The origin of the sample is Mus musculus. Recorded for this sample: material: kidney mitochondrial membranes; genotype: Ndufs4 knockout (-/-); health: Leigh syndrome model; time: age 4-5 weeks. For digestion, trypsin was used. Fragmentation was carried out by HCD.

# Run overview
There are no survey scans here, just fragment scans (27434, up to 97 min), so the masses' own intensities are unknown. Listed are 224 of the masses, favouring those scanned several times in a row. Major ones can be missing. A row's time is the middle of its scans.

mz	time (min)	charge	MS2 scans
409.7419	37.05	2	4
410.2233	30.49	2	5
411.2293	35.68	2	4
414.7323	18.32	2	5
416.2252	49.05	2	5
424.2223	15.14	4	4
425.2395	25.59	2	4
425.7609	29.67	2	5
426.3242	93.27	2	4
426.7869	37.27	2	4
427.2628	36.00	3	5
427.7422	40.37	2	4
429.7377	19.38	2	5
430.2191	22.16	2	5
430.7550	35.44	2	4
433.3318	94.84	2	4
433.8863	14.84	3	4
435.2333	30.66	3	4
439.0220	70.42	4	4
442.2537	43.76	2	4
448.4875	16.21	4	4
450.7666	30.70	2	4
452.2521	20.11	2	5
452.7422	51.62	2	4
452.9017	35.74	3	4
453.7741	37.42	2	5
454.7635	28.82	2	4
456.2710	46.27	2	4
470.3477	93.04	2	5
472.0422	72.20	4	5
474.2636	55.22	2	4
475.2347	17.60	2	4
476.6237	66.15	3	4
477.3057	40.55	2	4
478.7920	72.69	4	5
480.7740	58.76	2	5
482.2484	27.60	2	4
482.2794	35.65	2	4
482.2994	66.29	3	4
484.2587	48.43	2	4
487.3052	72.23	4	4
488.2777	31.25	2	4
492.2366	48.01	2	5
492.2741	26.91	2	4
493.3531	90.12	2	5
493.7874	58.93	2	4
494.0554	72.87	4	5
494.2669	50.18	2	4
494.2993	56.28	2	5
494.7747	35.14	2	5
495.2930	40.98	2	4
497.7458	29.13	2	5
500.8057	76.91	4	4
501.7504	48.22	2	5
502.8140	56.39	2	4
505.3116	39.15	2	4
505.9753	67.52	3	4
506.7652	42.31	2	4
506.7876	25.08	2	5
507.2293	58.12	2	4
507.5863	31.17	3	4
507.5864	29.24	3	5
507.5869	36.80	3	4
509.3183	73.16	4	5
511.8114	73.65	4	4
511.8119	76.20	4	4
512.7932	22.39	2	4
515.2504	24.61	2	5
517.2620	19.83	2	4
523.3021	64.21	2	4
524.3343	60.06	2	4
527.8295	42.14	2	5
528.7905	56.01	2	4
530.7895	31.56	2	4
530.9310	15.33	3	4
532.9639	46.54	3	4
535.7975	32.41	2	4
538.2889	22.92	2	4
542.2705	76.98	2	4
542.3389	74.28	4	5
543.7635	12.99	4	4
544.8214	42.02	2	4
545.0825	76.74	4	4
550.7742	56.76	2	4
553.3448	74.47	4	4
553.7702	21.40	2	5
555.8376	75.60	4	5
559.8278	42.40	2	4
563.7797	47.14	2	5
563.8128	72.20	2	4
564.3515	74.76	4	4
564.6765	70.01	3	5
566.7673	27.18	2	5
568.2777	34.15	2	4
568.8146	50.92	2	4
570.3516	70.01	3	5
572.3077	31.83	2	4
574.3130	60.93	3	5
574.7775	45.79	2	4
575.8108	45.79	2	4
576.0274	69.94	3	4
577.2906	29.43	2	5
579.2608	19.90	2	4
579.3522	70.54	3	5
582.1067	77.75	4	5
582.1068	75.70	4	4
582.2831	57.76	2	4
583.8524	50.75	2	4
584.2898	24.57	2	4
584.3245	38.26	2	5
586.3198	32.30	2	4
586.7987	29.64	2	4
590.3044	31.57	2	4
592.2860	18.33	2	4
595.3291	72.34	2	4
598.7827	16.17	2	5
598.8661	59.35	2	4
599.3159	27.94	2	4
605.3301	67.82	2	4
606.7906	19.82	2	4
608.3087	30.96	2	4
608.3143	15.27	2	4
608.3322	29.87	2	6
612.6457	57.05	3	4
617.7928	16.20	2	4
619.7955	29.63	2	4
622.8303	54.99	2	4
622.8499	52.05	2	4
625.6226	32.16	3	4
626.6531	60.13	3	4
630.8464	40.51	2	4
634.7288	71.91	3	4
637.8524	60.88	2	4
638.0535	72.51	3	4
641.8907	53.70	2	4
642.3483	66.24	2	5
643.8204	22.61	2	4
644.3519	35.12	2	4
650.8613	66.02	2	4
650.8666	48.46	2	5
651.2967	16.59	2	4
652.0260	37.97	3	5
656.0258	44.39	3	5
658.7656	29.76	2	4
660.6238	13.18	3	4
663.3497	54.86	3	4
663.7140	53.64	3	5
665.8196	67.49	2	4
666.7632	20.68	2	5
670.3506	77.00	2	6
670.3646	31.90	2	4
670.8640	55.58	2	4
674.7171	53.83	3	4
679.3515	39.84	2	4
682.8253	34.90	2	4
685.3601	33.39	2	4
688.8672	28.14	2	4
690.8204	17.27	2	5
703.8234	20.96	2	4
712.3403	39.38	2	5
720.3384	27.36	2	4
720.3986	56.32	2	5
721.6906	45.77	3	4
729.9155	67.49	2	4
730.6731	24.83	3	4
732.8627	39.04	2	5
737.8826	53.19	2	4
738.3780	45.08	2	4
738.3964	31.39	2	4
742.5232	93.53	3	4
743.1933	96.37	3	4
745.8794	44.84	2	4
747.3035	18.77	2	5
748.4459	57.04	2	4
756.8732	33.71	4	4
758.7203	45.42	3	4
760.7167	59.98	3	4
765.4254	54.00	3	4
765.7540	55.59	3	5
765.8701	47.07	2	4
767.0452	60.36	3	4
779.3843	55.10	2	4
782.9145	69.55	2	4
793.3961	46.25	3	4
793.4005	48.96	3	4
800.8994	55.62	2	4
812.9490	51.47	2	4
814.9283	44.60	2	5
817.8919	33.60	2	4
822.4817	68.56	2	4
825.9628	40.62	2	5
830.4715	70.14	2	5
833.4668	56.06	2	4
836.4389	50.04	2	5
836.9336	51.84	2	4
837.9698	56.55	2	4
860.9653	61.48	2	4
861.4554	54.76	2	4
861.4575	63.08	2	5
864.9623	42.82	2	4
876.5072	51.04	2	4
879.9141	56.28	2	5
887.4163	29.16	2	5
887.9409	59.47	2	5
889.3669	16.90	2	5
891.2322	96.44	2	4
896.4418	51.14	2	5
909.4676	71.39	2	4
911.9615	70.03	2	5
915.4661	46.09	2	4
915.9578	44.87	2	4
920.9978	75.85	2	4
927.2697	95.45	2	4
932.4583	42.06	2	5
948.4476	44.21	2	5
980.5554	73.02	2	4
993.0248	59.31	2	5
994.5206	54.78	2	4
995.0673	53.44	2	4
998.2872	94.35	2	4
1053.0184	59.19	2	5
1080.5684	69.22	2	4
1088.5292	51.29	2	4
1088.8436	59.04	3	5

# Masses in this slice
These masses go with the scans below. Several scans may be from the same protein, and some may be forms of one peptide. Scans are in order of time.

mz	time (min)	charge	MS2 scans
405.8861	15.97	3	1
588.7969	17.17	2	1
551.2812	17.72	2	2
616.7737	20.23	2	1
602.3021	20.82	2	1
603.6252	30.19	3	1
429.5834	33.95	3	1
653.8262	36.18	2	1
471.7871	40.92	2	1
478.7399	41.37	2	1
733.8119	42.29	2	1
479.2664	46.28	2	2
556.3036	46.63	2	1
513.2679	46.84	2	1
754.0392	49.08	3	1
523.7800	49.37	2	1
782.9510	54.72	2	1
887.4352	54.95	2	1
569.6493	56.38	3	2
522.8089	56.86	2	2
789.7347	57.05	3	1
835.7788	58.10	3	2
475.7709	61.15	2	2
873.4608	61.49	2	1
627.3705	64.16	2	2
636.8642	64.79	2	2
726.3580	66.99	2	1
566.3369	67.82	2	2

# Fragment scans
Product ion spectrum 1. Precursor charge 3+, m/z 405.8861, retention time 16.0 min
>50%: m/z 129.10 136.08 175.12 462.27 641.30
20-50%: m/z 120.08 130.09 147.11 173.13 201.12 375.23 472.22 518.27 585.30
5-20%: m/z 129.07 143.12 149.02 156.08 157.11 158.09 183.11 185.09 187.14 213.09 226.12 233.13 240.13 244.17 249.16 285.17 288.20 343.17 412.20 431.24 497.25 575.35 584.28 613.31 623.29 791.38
Ions assigned: 157.11 is y_1-H2O+, 158.09 is y_1-NH3+, 175.12 is y_1+, 285.17 is b_2+, 288.20 is y_2+, 375.23 is y_3+, 462.27 is y_4+, 497.25 is b_4+, 575.35 is y_5+, 584.28 is b_5+, 613.31 is a_6+, 623.29 is b_6-H2O+, 641.30 is b_6+
Plausible peptides:
  RQPDSGISSIR, high, 99%

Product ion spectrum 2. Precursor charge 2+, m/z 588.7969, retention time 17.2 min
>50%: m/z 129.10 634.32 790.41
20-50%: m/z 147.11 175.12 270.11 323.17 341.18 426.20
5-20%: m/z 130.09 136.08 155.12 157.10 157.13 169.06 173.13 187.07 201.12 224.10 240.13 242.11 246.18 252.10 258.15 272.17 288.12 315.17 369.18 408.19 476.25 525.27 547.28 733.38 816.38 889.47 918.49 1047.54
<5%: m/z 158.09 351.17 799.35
Ions assigned: 129.10 is VG-CO internal, 157.10 is VG internal, 158.09 is y_1-NH3+, 169.06 is b_2-H2O+, 173.13 is TV-CO internal, 175.12 is y_1+, 187.07 is b_2+, 201.12 is TV internal, 240.13 is GTV-H2O internal, 258.15 is GTV internal, 270.11 is b_3-H2O+, 288.12 is b_3+, 315.17 is GTVG internal, 369.18 is b_4-H2O+, 426.20 is b_5-H2O+, 476.25 is y_4+, 525.27 is b_6-H2O+, 547.28 is y_5+, 634.32 is y_6+, 733.38 is y_7+, 790.41 is y_8+, 889.47 is y_9+, 1047.54 is y_11+
Plausible peptides:
  EGTVGVSAATER, high, 99%

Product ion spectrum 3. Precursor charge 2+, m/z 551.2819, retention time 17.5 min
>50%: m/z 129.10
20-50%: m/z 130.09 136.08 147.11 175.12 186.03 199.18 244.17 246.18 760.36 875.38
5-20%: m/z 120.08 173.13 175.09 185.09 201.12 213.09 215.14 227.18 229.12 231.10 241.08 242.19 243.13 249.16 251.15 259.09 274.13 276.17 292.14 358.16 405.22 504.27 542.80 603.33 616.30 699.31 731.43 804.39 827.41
Ions assigned: 175.12 is y_1+, 199.18 is a_2+, 227.18 is b_2+, 276.17 is y_2+, 616.30 is y_5+, 760.36 is y_7+, 875.38 is y_8+
Plausible peptides:
  ILDGSPENTR, high, 99%

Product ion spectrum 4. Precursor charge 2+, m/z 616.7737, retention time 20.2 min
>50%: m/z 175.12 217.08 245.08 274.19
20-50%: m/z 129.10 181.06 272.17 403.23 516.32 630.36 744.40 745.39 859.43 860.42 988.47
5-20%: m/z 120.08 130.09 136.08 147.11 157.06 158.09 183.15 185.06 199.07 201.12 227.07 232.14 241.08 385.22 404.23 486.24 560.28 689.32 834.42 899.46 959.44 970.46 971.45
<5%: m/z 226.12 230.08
Ions assigned: 158.09 is y_1-NH3+, 175.12 is y_1+, 217.08 is a_2+, 227.07 is b_2-H2O+, 230.08 is DN internal, 245.08 is b_2+, 274.19 is y_2+, 385.22 is y_3-H2O+, 403.23 is y_3+, 516.32 is y_4+, 630.36 is y_5+, 744.40 is y_6+, 859.43 is y_7+, 970.46 is y_8-H2O+, 971.45 is y_8-NH3+, 988.47 is y_8+
Plausible peptides:
  DEEDNNLEVR, high, 99%

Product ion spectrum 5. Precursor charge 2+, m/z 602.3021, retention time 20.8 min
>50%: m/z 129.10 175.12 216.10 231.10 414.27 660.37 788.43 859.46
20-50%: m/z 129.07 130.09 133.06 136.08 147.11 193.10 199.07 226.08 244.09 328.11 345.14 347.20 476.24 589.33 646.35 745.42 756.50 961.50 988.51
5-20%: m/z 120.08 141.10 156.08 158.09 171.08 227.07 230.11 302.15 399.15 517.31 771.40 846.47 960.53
Ions assigned: 158.09 is y_1-NH3+, 175.12 is y_1+, 199.07 is b_2-NH3+, 216.10 is b_2+, 226.08 is NE-H2O internal, 231.10 is ET internal, 244.09 is NE internal, 328.11 is b_3-NH3+, 345.14 is b_3+, 347.20 is y_3+, 399.15 is b_4-NH3+, 476.24 is y_4+, 589.33 is y_5+, 660.37 is y_6+, 771.40 is y_7-NH3+, 788.43 is y_7+, 859.46 is y_8+, 988.51 is y_9+
Plausible peptides:
  TNEAQAIETAR, high, 99%

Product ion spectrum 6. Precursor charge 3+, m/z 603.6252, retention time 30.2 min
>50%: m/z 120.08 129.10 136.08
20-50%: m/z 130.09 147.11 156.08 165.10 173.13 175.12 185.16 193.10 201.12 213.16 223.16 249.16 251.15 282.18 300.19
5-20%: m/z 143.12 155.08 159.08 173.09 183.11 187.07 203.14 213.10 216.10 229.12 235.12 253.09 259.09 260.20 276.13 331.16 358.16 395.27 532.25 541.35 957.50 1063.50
Ions assigned: 120.08 is immonium F, 129.10 is y_1-H2O+, 130.09 is y_1-NH3+, 147.11 is y_1+, 276.13 is b_2+, 358.16 is EEV internal, 532.25 is y_8++, 1063.50 is y_8+
Plausible peptides:
  FQEEVIPHHTEWEK, low, 60%
  anything else, low, 40%

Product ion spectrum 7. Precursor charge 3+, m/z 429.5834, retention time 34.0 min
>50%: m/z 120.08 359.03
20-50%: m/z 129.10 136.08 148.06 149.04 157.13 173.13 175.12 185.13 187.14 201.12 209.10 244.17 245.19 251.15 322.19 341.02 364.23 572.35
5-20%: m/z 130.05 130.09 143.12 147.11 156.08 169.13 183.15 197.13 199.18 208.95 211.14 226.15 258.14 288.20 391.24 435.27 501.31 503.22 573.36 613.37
Ions assigned: 120.08 is immonium F, 129.10 is y_1-H2O+, 130.09 is y_1-NH3+, 147.11 is y_1+, 226.15 is y_2-H2O+, 244.17 is y_2+, 391.24 is y_3+
Plausible peptides:
  SEKEVPLIFPK, medium, 65%
  anything else, very low, 35%

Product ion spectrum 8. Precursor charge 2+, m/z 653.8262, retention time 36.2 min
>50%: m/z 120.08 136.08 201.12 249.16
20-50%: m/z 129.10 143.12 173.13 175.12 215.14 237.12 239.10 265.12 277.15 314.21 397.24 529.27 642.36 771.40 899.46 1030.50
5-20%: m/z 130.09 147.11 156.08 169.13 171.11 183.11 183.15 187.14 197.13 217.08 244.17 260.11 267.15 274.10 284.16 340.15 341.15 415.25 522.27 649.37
Ions assigned: 136.08 is immonium Y, 175.12 is y_1+, 249.16 is a_2+, 277.15 is b_2+, 529.27 is y_4+, 642.36 is y_5+, 771.40 is y_6+, 899.46 is y_7+, 1030.50 is y_8+
Plausible peptides:
  YLMQELPQER, high, 99%

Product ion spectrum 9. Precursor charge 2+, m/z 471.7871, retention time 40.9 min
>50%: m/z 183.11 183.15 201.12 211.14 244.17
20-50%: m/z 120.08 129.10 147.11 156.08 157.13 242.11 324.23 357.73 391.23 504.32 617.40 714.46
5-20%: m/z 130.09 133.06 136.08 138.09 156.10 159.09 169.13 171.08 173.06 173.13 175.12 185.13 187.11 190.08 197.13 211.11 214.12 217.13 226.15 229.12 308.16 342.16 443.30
Ions assigned: 120.08 is immonium F, 129.10 is y_1-H2O+, 130.09 is y_1-NH3+, 147.11 is y_1+, 169.13 is VP-CO internal, 183.15 is PL-CO internal, 197.13 is VP internal, 201.12 is a_2+, 211.11 is b_2-H2O+, 211.14 is PL internal, 226.15 is y_2-H2O+, 229.12 is b_2+, 244.17 is y_2+, 308.16 is b_3-H2O+, 324.23 is PLI internal, 357.73 is y_6++, 391.23 is y_3+, 504.32 is y_4+, 617.40 is y_5+, 714.46 is y_6+
Plausible peptides:
  EVPLIFPK, high, 99%

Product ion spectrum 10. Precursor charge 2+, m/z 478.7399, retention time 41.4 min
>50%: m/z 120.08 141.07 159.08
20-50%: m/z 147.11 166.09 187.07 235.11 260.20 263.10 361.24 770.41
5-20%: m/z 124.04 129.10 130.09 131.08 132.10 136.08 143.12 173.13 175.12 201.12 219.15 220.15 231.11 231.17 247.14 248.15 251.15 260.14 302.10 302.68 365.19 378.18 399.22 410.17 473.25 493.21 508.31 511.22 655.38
Ions assigned: 120.08 is immonium F, 129.10 is y_1-H2O+, 130.09 is y_1-NH3+, 147.11 is y_1+, 159.08 is a_2+, 187.07 is b_2+, 235.11 is DF-CO internal, 260.20 is y_2+, 263.10 is DF internal, 302.10 is b_3+, 361.24 is y_3+, 410.17 is DFF internal, 508.31 is y_4+, 511.22 is DFFT internal, 655.38 is y_5+, 770.41 is y_6+
Plausible peptides:
  GEDFFTLK, high, 99%

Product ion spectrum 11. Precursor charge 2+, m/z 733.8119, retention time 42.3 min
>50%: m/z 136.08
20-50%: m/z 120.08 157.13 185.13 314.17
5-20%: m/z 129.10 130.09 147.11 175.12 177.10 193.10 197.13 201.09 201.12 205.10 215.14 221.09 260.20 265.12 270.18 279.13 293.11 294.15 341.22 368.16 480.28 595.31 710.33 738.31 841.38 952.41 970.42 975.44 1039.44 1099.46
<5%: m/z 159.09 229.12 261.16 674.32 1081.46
Ions assigned: 120.08 is immonium F, 129.10 is y_1-H2O+, 130.09 is y_1-NH3+, 136.08 is immonium Y, 147.11 is y_1+, 177.10 is a_2+, 193.10 is GY-CO internal, 205.10 is b_2+, 221.09 is GY internal, 260.20 is y_2+, 265.12 is YE-CO internal, 293.11 is YE internal, 368.16 is b_3+, 480.28 is y_4+, 595.31 is y_5+, 710.33 is y_6+, 841.38 is y_7+, 952.41 is y_8-H2O+, 970.42 is y_8+, 1081.46 is y_9-H2O+, 1099.46 is y_9+
Plausible peptides:
  FGYEEMDN[Deamidated]GYLK, high, 99%

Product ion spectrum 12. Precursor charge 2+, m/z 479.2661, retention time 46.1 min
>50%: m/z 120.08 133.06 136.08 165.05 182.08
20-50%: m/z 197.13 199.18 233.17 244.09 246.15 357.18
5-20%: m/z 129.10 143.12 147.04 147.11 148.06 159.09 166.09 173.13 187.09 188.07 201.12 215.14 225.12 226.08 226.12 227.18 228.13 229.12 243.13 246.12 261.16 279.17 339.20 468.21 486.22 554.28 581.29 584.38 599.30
Ions assigned: 133.06 is y_1+, 215.14 is a_2+, 225.12 is b_2-H2O+, 228.13 is y_2-H2O+, 229.12 is y_2-NH3+, 243.13 is b_2+, 246.15 is y_2+, 357.18 is IEN internal, 468.21 is b_4-H2O+, 486.22 is b_4+, 581.29 is b_5-H2O+, 599.30 is b_5+
Plausible peptides:
  EIENLILN, high, 99%

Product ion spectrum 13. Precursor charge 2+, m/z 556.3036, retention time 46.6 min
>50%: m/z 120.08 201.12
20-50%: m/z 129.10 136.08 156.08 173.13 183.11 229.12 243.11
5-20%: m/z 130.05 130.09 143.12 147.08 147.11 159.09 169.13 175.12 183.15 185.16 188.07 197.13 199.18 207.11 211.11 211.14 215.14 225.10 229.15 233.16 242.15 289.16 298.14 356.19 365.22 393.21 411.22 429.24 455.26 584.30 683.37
Ions assigned: 156.08 is y_1+, 201.12 is a_2+, 211.11 is b_2-H2O+, 225.10 is y_2-H2O+, 229.12 is b_2+, 243.11 is y_2+, 298.14 is b_3-H2O+, 356.19 is y_3+, 411.22 is b_4-H2O+, 429.24 is b_4+, 455.26 is y_4+, 584.30 is y_5+, 683.37 is y_6+
Plausible peptides:
  EVSLVEVLSH, high, 99%

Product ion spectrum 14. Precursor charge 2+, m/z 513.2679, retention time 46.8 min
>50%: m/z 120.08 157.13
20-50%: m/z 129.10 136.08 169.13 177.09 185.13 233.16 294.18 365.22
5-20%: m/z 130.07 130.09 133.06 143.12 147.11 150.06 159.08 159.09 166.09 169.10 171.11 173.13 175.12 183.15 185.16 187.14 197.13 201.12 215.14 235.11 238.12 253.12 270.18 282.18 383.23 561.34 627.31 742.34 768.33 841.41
Ions assigned: 120.08 is immonium F, 129.10 is y_1-H2O+, 130.09 is y_1-NH3+, 147.11 is y_1+, 157.13 is a_2+, 185.13 is b_2+, 294.18 is y_2+, 627.31 is y_5+, 742.34 is y_6+, 841.41 is y_7+
Plausible peptides:
  ALVDAFDFK, high, 99%

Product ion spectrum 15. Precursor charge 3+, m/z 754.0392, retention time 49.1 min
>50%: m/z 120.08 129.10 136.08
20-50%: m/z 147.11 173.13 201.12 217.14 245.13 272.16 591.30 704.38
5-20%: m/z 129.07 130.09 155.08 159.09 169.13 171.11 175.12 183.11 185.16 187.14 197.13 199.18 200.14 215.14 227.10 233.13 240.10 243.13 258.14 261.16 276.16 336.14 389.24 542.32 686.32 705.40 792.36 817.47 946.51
Ions assigned: 120.08 is immonium F, 129.10 is y_1-H2O+, 130.09 is y_1-NH3+, 136.08 is immonium Y, 147.11 is y_1+, 173.13 is LS-CO internal, 183.11 is LS-H2O internal, 201.12 is LS internal, 215.14 is EI-CO internal, 217.14 is a_2+, 243.13 is EI internal, 245.13 is b_2+, 258.14 is y_2-H2O+, 276.16 is y_2+, 389.24 is y_3+, 591.30 is y_5+, 704.38 is y_6+, 817.47 is y_7+, 946.51 is y_8+
Plausible peptides:
  FPYTKEEYQQEILSDIEK, fairly high, 90%

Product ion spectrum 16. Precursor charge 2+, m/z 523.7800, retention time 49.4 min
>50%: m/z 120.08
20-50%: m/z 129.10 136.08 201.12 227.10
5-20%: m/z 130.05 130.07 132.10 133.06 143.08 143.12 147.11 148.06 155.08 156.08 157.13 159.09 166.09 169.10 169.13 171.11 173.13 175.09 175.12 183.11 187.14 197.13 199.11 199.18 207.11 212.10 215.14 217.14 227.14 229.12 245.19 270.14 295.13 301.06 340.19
Ions assigned: 120.08 is immonium F, 132.10 is y_1+, 143.08 is b_2+, 245.19 is y_2+, 340.19 is PEL internal
Plausible peptides:
  AAATFNPELI, very low, 35%
  anything else, medium, 65%

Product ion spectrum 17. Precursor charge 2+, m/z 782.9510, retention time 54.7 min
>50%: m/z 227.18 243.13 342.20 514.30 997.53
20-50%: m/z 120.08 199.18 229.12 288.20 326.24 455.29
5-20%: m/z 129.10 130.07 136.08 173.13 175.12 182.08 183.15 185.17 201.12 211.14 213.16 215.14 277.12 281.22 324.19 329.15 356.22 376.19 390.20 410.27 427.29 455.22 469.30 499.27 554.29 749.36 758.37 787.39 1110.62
Ions assigned: 175.12 is y_1+, 183.15 is LP-CO internal, 185.17 is VL-CO internal, 199.18 is LL-CO internal, 201.12 is EV-CO internal, 211.14 is LP internal, 213.16 is VL internal, 215.14 is a_2+, 227.18 is LL internal, 229.12 is EV internal, 243.13 is b_2+, 288.20 is y_2+, 324.19 is b_3-H2O+, 326.24 is VLL internal, 342.20 is b_3+, 427.29 is a_4+, 455.29 is b_4+, 499.27 is y_9++, 514.30 is y_4+, 787.39 is y_7+, 997.53 is y_9+, 1110.62 is y_10+
Plausible peptides:
  IEVLLPLGTDPELR, high, 99%

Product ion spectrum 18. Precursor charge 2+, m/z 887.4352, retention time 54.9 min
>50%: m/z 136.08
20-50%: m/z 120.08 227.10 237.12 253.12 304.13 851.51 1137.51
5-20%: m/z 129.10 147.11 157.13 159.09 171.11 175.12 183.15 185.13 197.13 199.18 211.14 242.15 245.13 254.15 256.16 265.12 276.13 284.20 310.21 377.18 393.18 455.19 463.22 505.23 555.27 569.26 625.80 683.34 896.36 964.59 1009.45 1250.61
Ions assigned: 136.08 is immonium Y, 159.09 is immonium W, 171.11 is IG internal, 237.12 is TY-CO internal, 242.15 is LQ internal, 253.12 is y_2+, 265.12 is TY internal, 284.20 is IIG internal, 393.18 is y_4-H2O+, 455.19 is b_3+, 505.23 is b_8++, 569.26 is b_9++, 625.80 is b_10++, 683.34 is PSQELQ internal, 896.36 is b_7+, 1009.45 is b_8+, 1137.51 is b_9+, 1250.61 is b_10+
Plausible peptides:
  WMHPSQELQIIGTYA, fairly high, 90%

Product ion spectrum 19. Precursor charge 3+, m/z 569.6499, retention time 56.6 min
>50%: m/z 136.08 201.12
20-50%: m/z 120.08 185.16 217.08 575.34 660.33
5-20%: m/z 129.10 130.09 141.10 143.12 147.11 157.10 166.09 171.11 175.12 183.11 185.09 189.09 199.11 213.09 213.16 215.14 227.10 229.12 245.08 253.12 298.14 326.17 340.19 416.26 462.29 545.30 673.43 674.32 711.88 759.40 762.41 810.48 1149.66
Ions assigned: 129.10 is y_1-H2O+, 130.09 is y_1-NH3+, 147.11 is y_1+, 201.12 is a_2+, 229.12 is b_2+, 298.14 is b_3-H2O+, 340.19 is ELP internal, 462.29 is y_9++, 575.34 is y_11++, 673.43 is y_7+, 810.48 is y_8+, 1149.66 is y_11+
Plausible peptides:
  DLSELPELHALTAGLK, fairly high, 90%

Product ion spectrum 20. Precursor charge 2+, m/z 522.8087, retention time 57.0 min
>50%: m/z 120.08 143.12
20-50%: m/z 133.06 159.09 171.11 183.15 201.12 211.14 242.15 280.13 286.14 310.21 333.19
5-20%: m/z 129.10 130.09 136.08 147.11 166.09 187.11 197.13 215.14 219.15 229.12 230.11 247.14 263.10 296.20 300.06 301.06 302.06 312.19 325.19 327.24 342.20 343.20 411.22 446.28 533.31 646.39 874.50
Ions assigned: 129.10 is y_1-H2O+, 130.09 is y_1-NH3+, 143.12 is a_2+, 147.11 is y_1+, 159.09 is immonium W, 171.11 is b_2+, 286.14 is b_3+, 333.19 is y_2+, 342.20 is LDL internal, 446.28 is y_3+, 533.31 is y_4+, 646.39 is y_5+, 874.50 is y_7+
Plausible peptides:
  GLDLISIWK, high, 99%

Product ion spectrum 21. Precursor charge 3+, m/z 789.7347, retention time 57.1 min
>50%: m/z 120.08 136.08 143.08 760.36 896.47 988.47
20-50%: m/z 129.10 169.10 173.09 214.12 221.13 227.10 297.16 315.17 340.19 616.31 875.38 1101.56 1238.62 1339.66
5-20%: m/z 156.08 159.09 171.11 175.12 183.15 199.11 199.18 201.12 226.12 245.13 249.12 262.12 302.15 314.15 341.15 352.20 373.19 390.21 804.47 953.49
Compared with scan 3, this peptide measures about 1265.63 Da heavier. Shared peaks include scan 3's y_1+, y_5+, y_7+ and y_8+.
Ions assigned: 120.08 is immonium F, 143.08 is b_2+, 173.09 is AT internal, 175.12 is y_1+, 199.11 is PE-CO internal, 214.12 is b_3+, 221.13 is TF-CO internal, 227.10 is PE internal, 249.12 is TF internal, 262.12 is FN internal, 297.16 is b_4-H2O+, 315.17 is b_4+, 340.19 is PEL internal, 341.15 is NPE internal, 352.20 is ITH internal, 373.19 is y_3-NH3+, 390.21 is y_3+, 616.31 is y_5+, 760.36 is y_7+, 875.38 is y_8+, 896.47 is y_16++, 953.49 is y_17++, 988.47 is y_9+, 1101.56 is y_10+, 1238.62 is y_11+, 1339.66 is y_12+
Plausible peptides:
  AAATFNPELITHILDGSPENTR, high, 99%

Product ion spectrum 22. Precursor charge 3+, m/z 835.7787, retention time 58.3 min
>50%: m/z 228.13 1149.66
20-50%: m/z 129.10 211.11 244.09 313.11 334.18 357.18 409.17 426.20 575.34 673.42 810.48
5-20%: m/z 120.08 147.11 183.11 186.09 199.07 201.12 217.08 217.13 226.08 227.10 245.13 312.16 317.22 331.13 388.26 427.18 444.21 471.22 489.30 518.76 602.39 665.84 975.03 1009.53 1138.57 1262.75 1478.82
Relative to scan 19, this peptide measures about 798.39 Da heavier. The peaks in common include scan 19's y_1+, y_7+, y_8+, y_11+ and y_11++.
Ions assigned: 129.10 is y_1-H2O+, 147.11 is y_1+, 183.11 is SI-H2O internal, 186.09 is GQ internal, 199.07 is ES-H2O internal, 201.12 is SI internal, 211.11 is b_2-NH3+, 217.08 is ES internal, 226.08 is NE-H2O internal, 227.10 is PE internal, 228.13 is b_2+, 244.09 is NE internal, 313.11 is NES-H2O internal, 317.22 is y_3+, 331.13 is NES internal, 357.18 is b_3+, 388.26 is y_4+, 426.20 is b_4-H2O+, 427.18 is b_4-NH3+, 444.21 is b_4+, 489.30 is y_5+, 575.34 is y_11++, 602.39 is y_6+, 673.42 is y_7+, 810.48 is y_8+, 975.03 is y_19++, 1149.66 is y_11+, 1262.75 is y_12+, 1478.82 is y_14+
Plausible peptides:
  INESIGQGDLSELPELHALTAGLK, high, 99%

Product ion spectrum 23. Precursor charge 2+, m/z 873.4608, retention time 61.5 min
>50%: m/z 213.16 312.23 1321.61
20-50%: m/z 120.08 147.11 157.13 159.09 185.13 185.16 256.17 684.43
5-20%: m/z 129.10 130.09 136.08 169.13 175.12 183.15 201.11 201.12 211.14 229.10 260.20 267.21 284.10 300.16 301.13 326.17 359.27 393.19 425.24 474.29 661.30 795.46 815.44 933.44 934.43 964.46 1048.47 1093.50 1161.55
Ions assigned: 159.09 is immonium W, 175.12 is y_1+, 183.15 is LP-CO internal, 185.16 is a_2+, 201.11 is PM-CO internal, 201.12 is LS internal, 211.14 is LP internal, 213.16 is b_2+, 229.10 is PM internal, 312.23 is b_3+, 393.19 is y_3+, 661.30 is y_11++, 964.46 is y_8+, 1093.50 is y_9+, 1321.61 is y_11+
Plausible peptides:
  VLVLPMEGSQWLSMR, high, 99%

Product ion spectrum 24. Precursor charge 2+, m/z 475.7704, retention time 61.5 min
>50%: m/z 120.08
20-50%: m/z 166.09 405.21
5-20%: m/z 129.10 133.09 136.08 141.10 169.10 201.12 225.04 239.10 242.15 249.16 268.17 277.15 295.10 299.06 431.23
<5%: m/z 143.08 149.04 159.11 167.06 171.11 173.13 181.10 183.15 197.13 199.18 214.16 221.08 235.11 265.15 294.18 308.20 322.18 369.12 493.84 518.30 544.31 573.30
Ions assigned: 120.08 is immonium F, 136.08 is immonium Y, 141.10 is PA-CO internal, 166.09 is y_1+, 169.10 is PA internal, 171.11 is AV internal, 214.16 is LQ-CO internal, 242.15 is LQ internal, 249.16 is a_2+, 265.15 is y_2+, 268.17 is PAV internal, 277.15 is b_2+, 405.21 is b_3+, 518.30 is b_4+
Plausible peptides:
  YLQIPAVF, high, 98%

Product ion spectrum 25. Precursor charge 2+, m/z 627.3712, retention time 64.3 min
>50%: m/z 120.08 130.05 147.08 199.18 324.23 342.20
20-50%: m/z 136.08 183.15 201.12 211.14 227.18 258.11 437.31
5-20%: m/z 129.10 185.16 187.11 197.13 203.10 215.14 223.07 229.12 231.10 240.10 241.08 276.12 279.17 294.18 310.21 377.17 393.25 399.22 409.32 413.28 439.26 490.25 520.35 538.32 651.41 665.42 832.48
Ions assigned: 130.05 is y_1-NH3+, 147.08 is y_1+, 183.15 is PI-CO internal, 197.13 is VP internal, 199.18 is a_2+, 201.12 is LD-CO internal, 203.10 is TE-CO internal, 211.14 is PI internal, 215.14 is LT internal, 227.18 is b_2+, 229.12 is LD internal, 231.10 is TE internal, 258.11 is y_2-H2O+, 276.12 is y_2+, 310.21 is VPI internal, 324.23 is PIL internal, 342.20 is b_3+, 377.17 is y_3+, 437.31 is PILL internal, 490.25 is y_4+, 538.32 is b_5+, 651.41 is b_6+
Plausible peptides:
  LLDVPILLTEQ, high, 98%

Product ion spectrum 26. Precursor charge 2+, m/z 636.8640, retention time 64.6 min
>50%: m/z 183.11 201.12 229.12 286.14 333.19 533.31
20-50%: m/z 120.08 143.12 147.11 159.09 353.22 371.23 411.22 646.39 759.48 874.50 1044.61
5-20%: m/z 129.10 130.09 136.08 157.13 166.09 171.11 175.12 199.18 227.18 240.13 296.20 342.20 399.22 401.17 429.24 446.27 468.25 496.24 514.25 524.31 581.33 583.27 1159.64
Against scan 20, this peptide measures about 228.11 Da heavier. Recurring here: that scan's y_1+, y_2+, y_3+, y_4+, y_5+ and y_7+. Shifted by that mass: scan 20's b_2+ to 399.22 (b_4+ here), b_3+ to 514.25 (b_5+ here).
Ions assigned: 129.10 is y_1-H2O+, 130.09 is y_1-NH3+, 143.12 is GL-CO internal, 147.11 is y_1+, 159.09 is immonium W, 171.11 is GL internal, 199.18 is LI-CO internal, 201.12 is a_2+, 227.18 is LI internal, 229.12 is b_2+, 286.14 is b_3+, 333.19 is y_2+, 342.20 is LDL internal, 371.23 is a_4+, 399.22 is b_4+, 401.17 is DGLD internal, 429.24 is DLIS internal, 446.27 is y_3+, 496.24 is b_5-H2O+, 514.25 is b_5+, 533.31 is y_4+, 646.39 is y_5+, 759.48 is y_6+, 874.50 is y_7+, 1044.61 is y_9+, 1159.64 is y_10+
Plausible peptides:
  LDGLDLISIWK, high, 99%

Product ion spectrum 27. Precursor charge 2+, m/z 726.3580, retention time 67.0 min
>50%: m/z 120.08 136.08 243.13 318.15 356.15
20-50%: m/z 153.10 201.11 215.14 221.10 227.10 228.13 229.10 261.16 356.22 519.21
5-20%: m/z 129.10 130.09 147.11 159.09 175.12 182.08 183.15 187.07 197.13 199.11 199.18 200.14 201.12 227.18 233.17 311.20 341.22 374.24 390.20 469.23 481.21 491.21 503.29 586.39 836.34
Ions assigned: 120.08 is immonium F, 136.08 is immonium Y, 199.11 is PE-CO internal, 201.11 is PM-CO internal, 215.14 is a_2+, 221.10 is y_2+, 227.10 is PE internal, 229.10 is PM internal, 233.17 is LF-CO internal, 243.13 is b_2+, 261.16 is LF internal, 318.15 is y_3+, 356.15 is PEE internal, 356.22 is b_3+, 374.24 is LFL internal, 390.20 is ELF internal, 469.23 is LPEE internal, 481.21 is y_4+, 503.29 is b_4+, 519.21 is PEEY internal
Plausible peptides:
  LELFLPEEYPMA, high, 99%

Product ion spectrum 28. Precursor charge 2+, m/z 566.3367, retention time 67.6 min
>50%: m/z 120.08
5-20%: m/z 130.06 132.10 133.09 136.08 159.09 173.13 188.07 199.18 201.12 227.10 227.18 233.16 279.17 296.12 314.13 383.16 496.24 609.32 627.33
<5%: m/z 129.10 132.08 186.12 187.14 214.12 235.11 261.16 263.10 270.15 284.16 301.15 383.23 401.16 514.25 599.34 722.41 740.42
Ions assigned: 120.08 is immonium F, 132.10 is y_1+, 173.13 is SI-CO internal, 199.18 is a_2+, 201.12 is SI internal, 227.10 is PE internal, 227.18 is b_2+, 261.16 is y_2-H2O+, 279.17 is y_2+, 296.12 is PES-H2O internal, 314.13 is PES internal, 401.16 is PESS internal, 514.25 is PESSI internal, 599.34 is a_6+, 609.32 is b_6-H2O+, 627.33 is b_6+, 722.41 is b_7-H2O+, 740.42 is b_7+
Plausible peptides:
  ILPESSILFL, high, 99%

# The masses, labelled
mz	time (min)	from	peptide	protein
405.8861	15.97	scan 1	RQPDSGISSIR	Rpn1
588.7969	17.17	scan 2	EGTVGVSAATER	Alpl
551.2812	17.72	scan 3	ILDGSPENTR	Acox1
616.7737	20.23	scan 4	DEEDNNLEVR	Rpn1
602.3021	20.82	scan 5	TNEAQAIETAR	Ube2n
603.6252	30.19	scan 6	FQEEVIPHHTEWEK (uncertain)	Acadl, if the peptide is right
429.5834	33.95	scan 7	SEKEVPLIFPK (uncertain)	Acot9 (or a close relative), if the peptide is right
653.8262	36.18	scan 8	YLMQELPQER	Acadl
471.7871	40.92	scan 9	EVPLIFPK	Acot9 (or a close relative)
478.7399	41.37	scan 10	GEDFFTLK	Ugt1a2
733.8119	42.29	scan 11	FGYEEMDN[Deamidated]GYLK	Acox1
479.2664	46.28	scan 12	EIENLILN	Acox1
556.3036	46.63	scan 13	EVSLVEVLSH	Ugt1a2
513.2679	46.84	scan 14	ALVDAFDFK	Acox1
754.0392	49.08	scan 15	FPYTKEEYQQEILSDIEK	Ugt1a2
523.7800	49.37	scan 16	AAATFNPELI (only a guess)	Acox1, if the peptide is right
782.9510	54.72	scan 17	IEVLLPLGTDPELR	Acot9 (or a close relative)
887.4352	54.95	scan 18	WMHPSQELQIIGTYA	Acox1
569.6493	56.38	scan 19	DLSELPELHALTAGLK	Acox1
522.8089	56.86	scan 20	GLDLISIWK	Alpl
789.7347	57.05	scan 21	AAATFNPELITHILDGSPENTR	Acox1
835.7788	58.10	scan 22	INESIGQGDLSELPELHALTAGLK	Acox1
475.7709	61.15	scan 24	YLQIPAVF	Ugt1a2
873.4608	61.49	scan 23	VLVLPMEGSQWLSMR	Ugt1a2
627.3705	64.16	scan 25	LLDVPILLTEQ	Isoc2a
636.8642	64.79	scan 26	LDGLDLISIWK	Alpl
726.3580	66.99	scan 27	LELFLPEEYPMA	Ube2n
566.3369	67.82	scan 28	ILPESSILFL	Isoc2a

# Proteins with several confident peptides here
- Scans 1 and 4: 2 peptides of Dolichyl-diphosphooligosaccharide--protein glycosyltransferase subunit 1 (Rpn1, Q91YQ5). These scans cover residues 93-102 and 269-279 of its 608 residues.
- Scans 2, 20 and 26: 3 peptides of Alkaline phosphatase, tissue-nonspecific isozyme (Alpl, P09242). These scans cover residues 125-136 and 247-257 of its 524 residues.
- Scans 3, 11, 12, 14, 18, 19, 21 and 22: 8 peptides of Peroxisomal acyl-coenzyme A oxidase 1 (Acox1, Q9R0H0). These scans cover residues 10-31, 35-42, 123-137, 230-241, 355-378 and 605-613 of its 661 residues. Scan 16 may belong here too.
- Scans 5 and 27: 2 peptides of Ubiquitin-conjugating enzyme E2 N (Ube2n, P61089). These scans cover residues 54-65 and 131-141 of its 152 residues.
- Scans 9 and 17: 2 peptides of Acyl-coenzyme A thioesterase 9, mitochondrial (Acot9, Q9R0X4). These scans cover residues 87-100 and 400-407 of its 439 residues. Each could also come from a close relative. Scan 7 may belong here too.
- Scans 10, 13, 15, 23 and 24: 5 peptides of UDP-glucuronosyltransferase 1-2 (Ugt1a2, P70691). These scans cover residues 30-44, 70-77, 81-98, 163-170 and 241-250 of its 533 residues.
- Scans 25 and 28: 2 peptides of Isochorismatase domain-containing protein 2A (Isoc2a, P85094). These scans cover residues 11-20 and 50-60 of its 206 residues.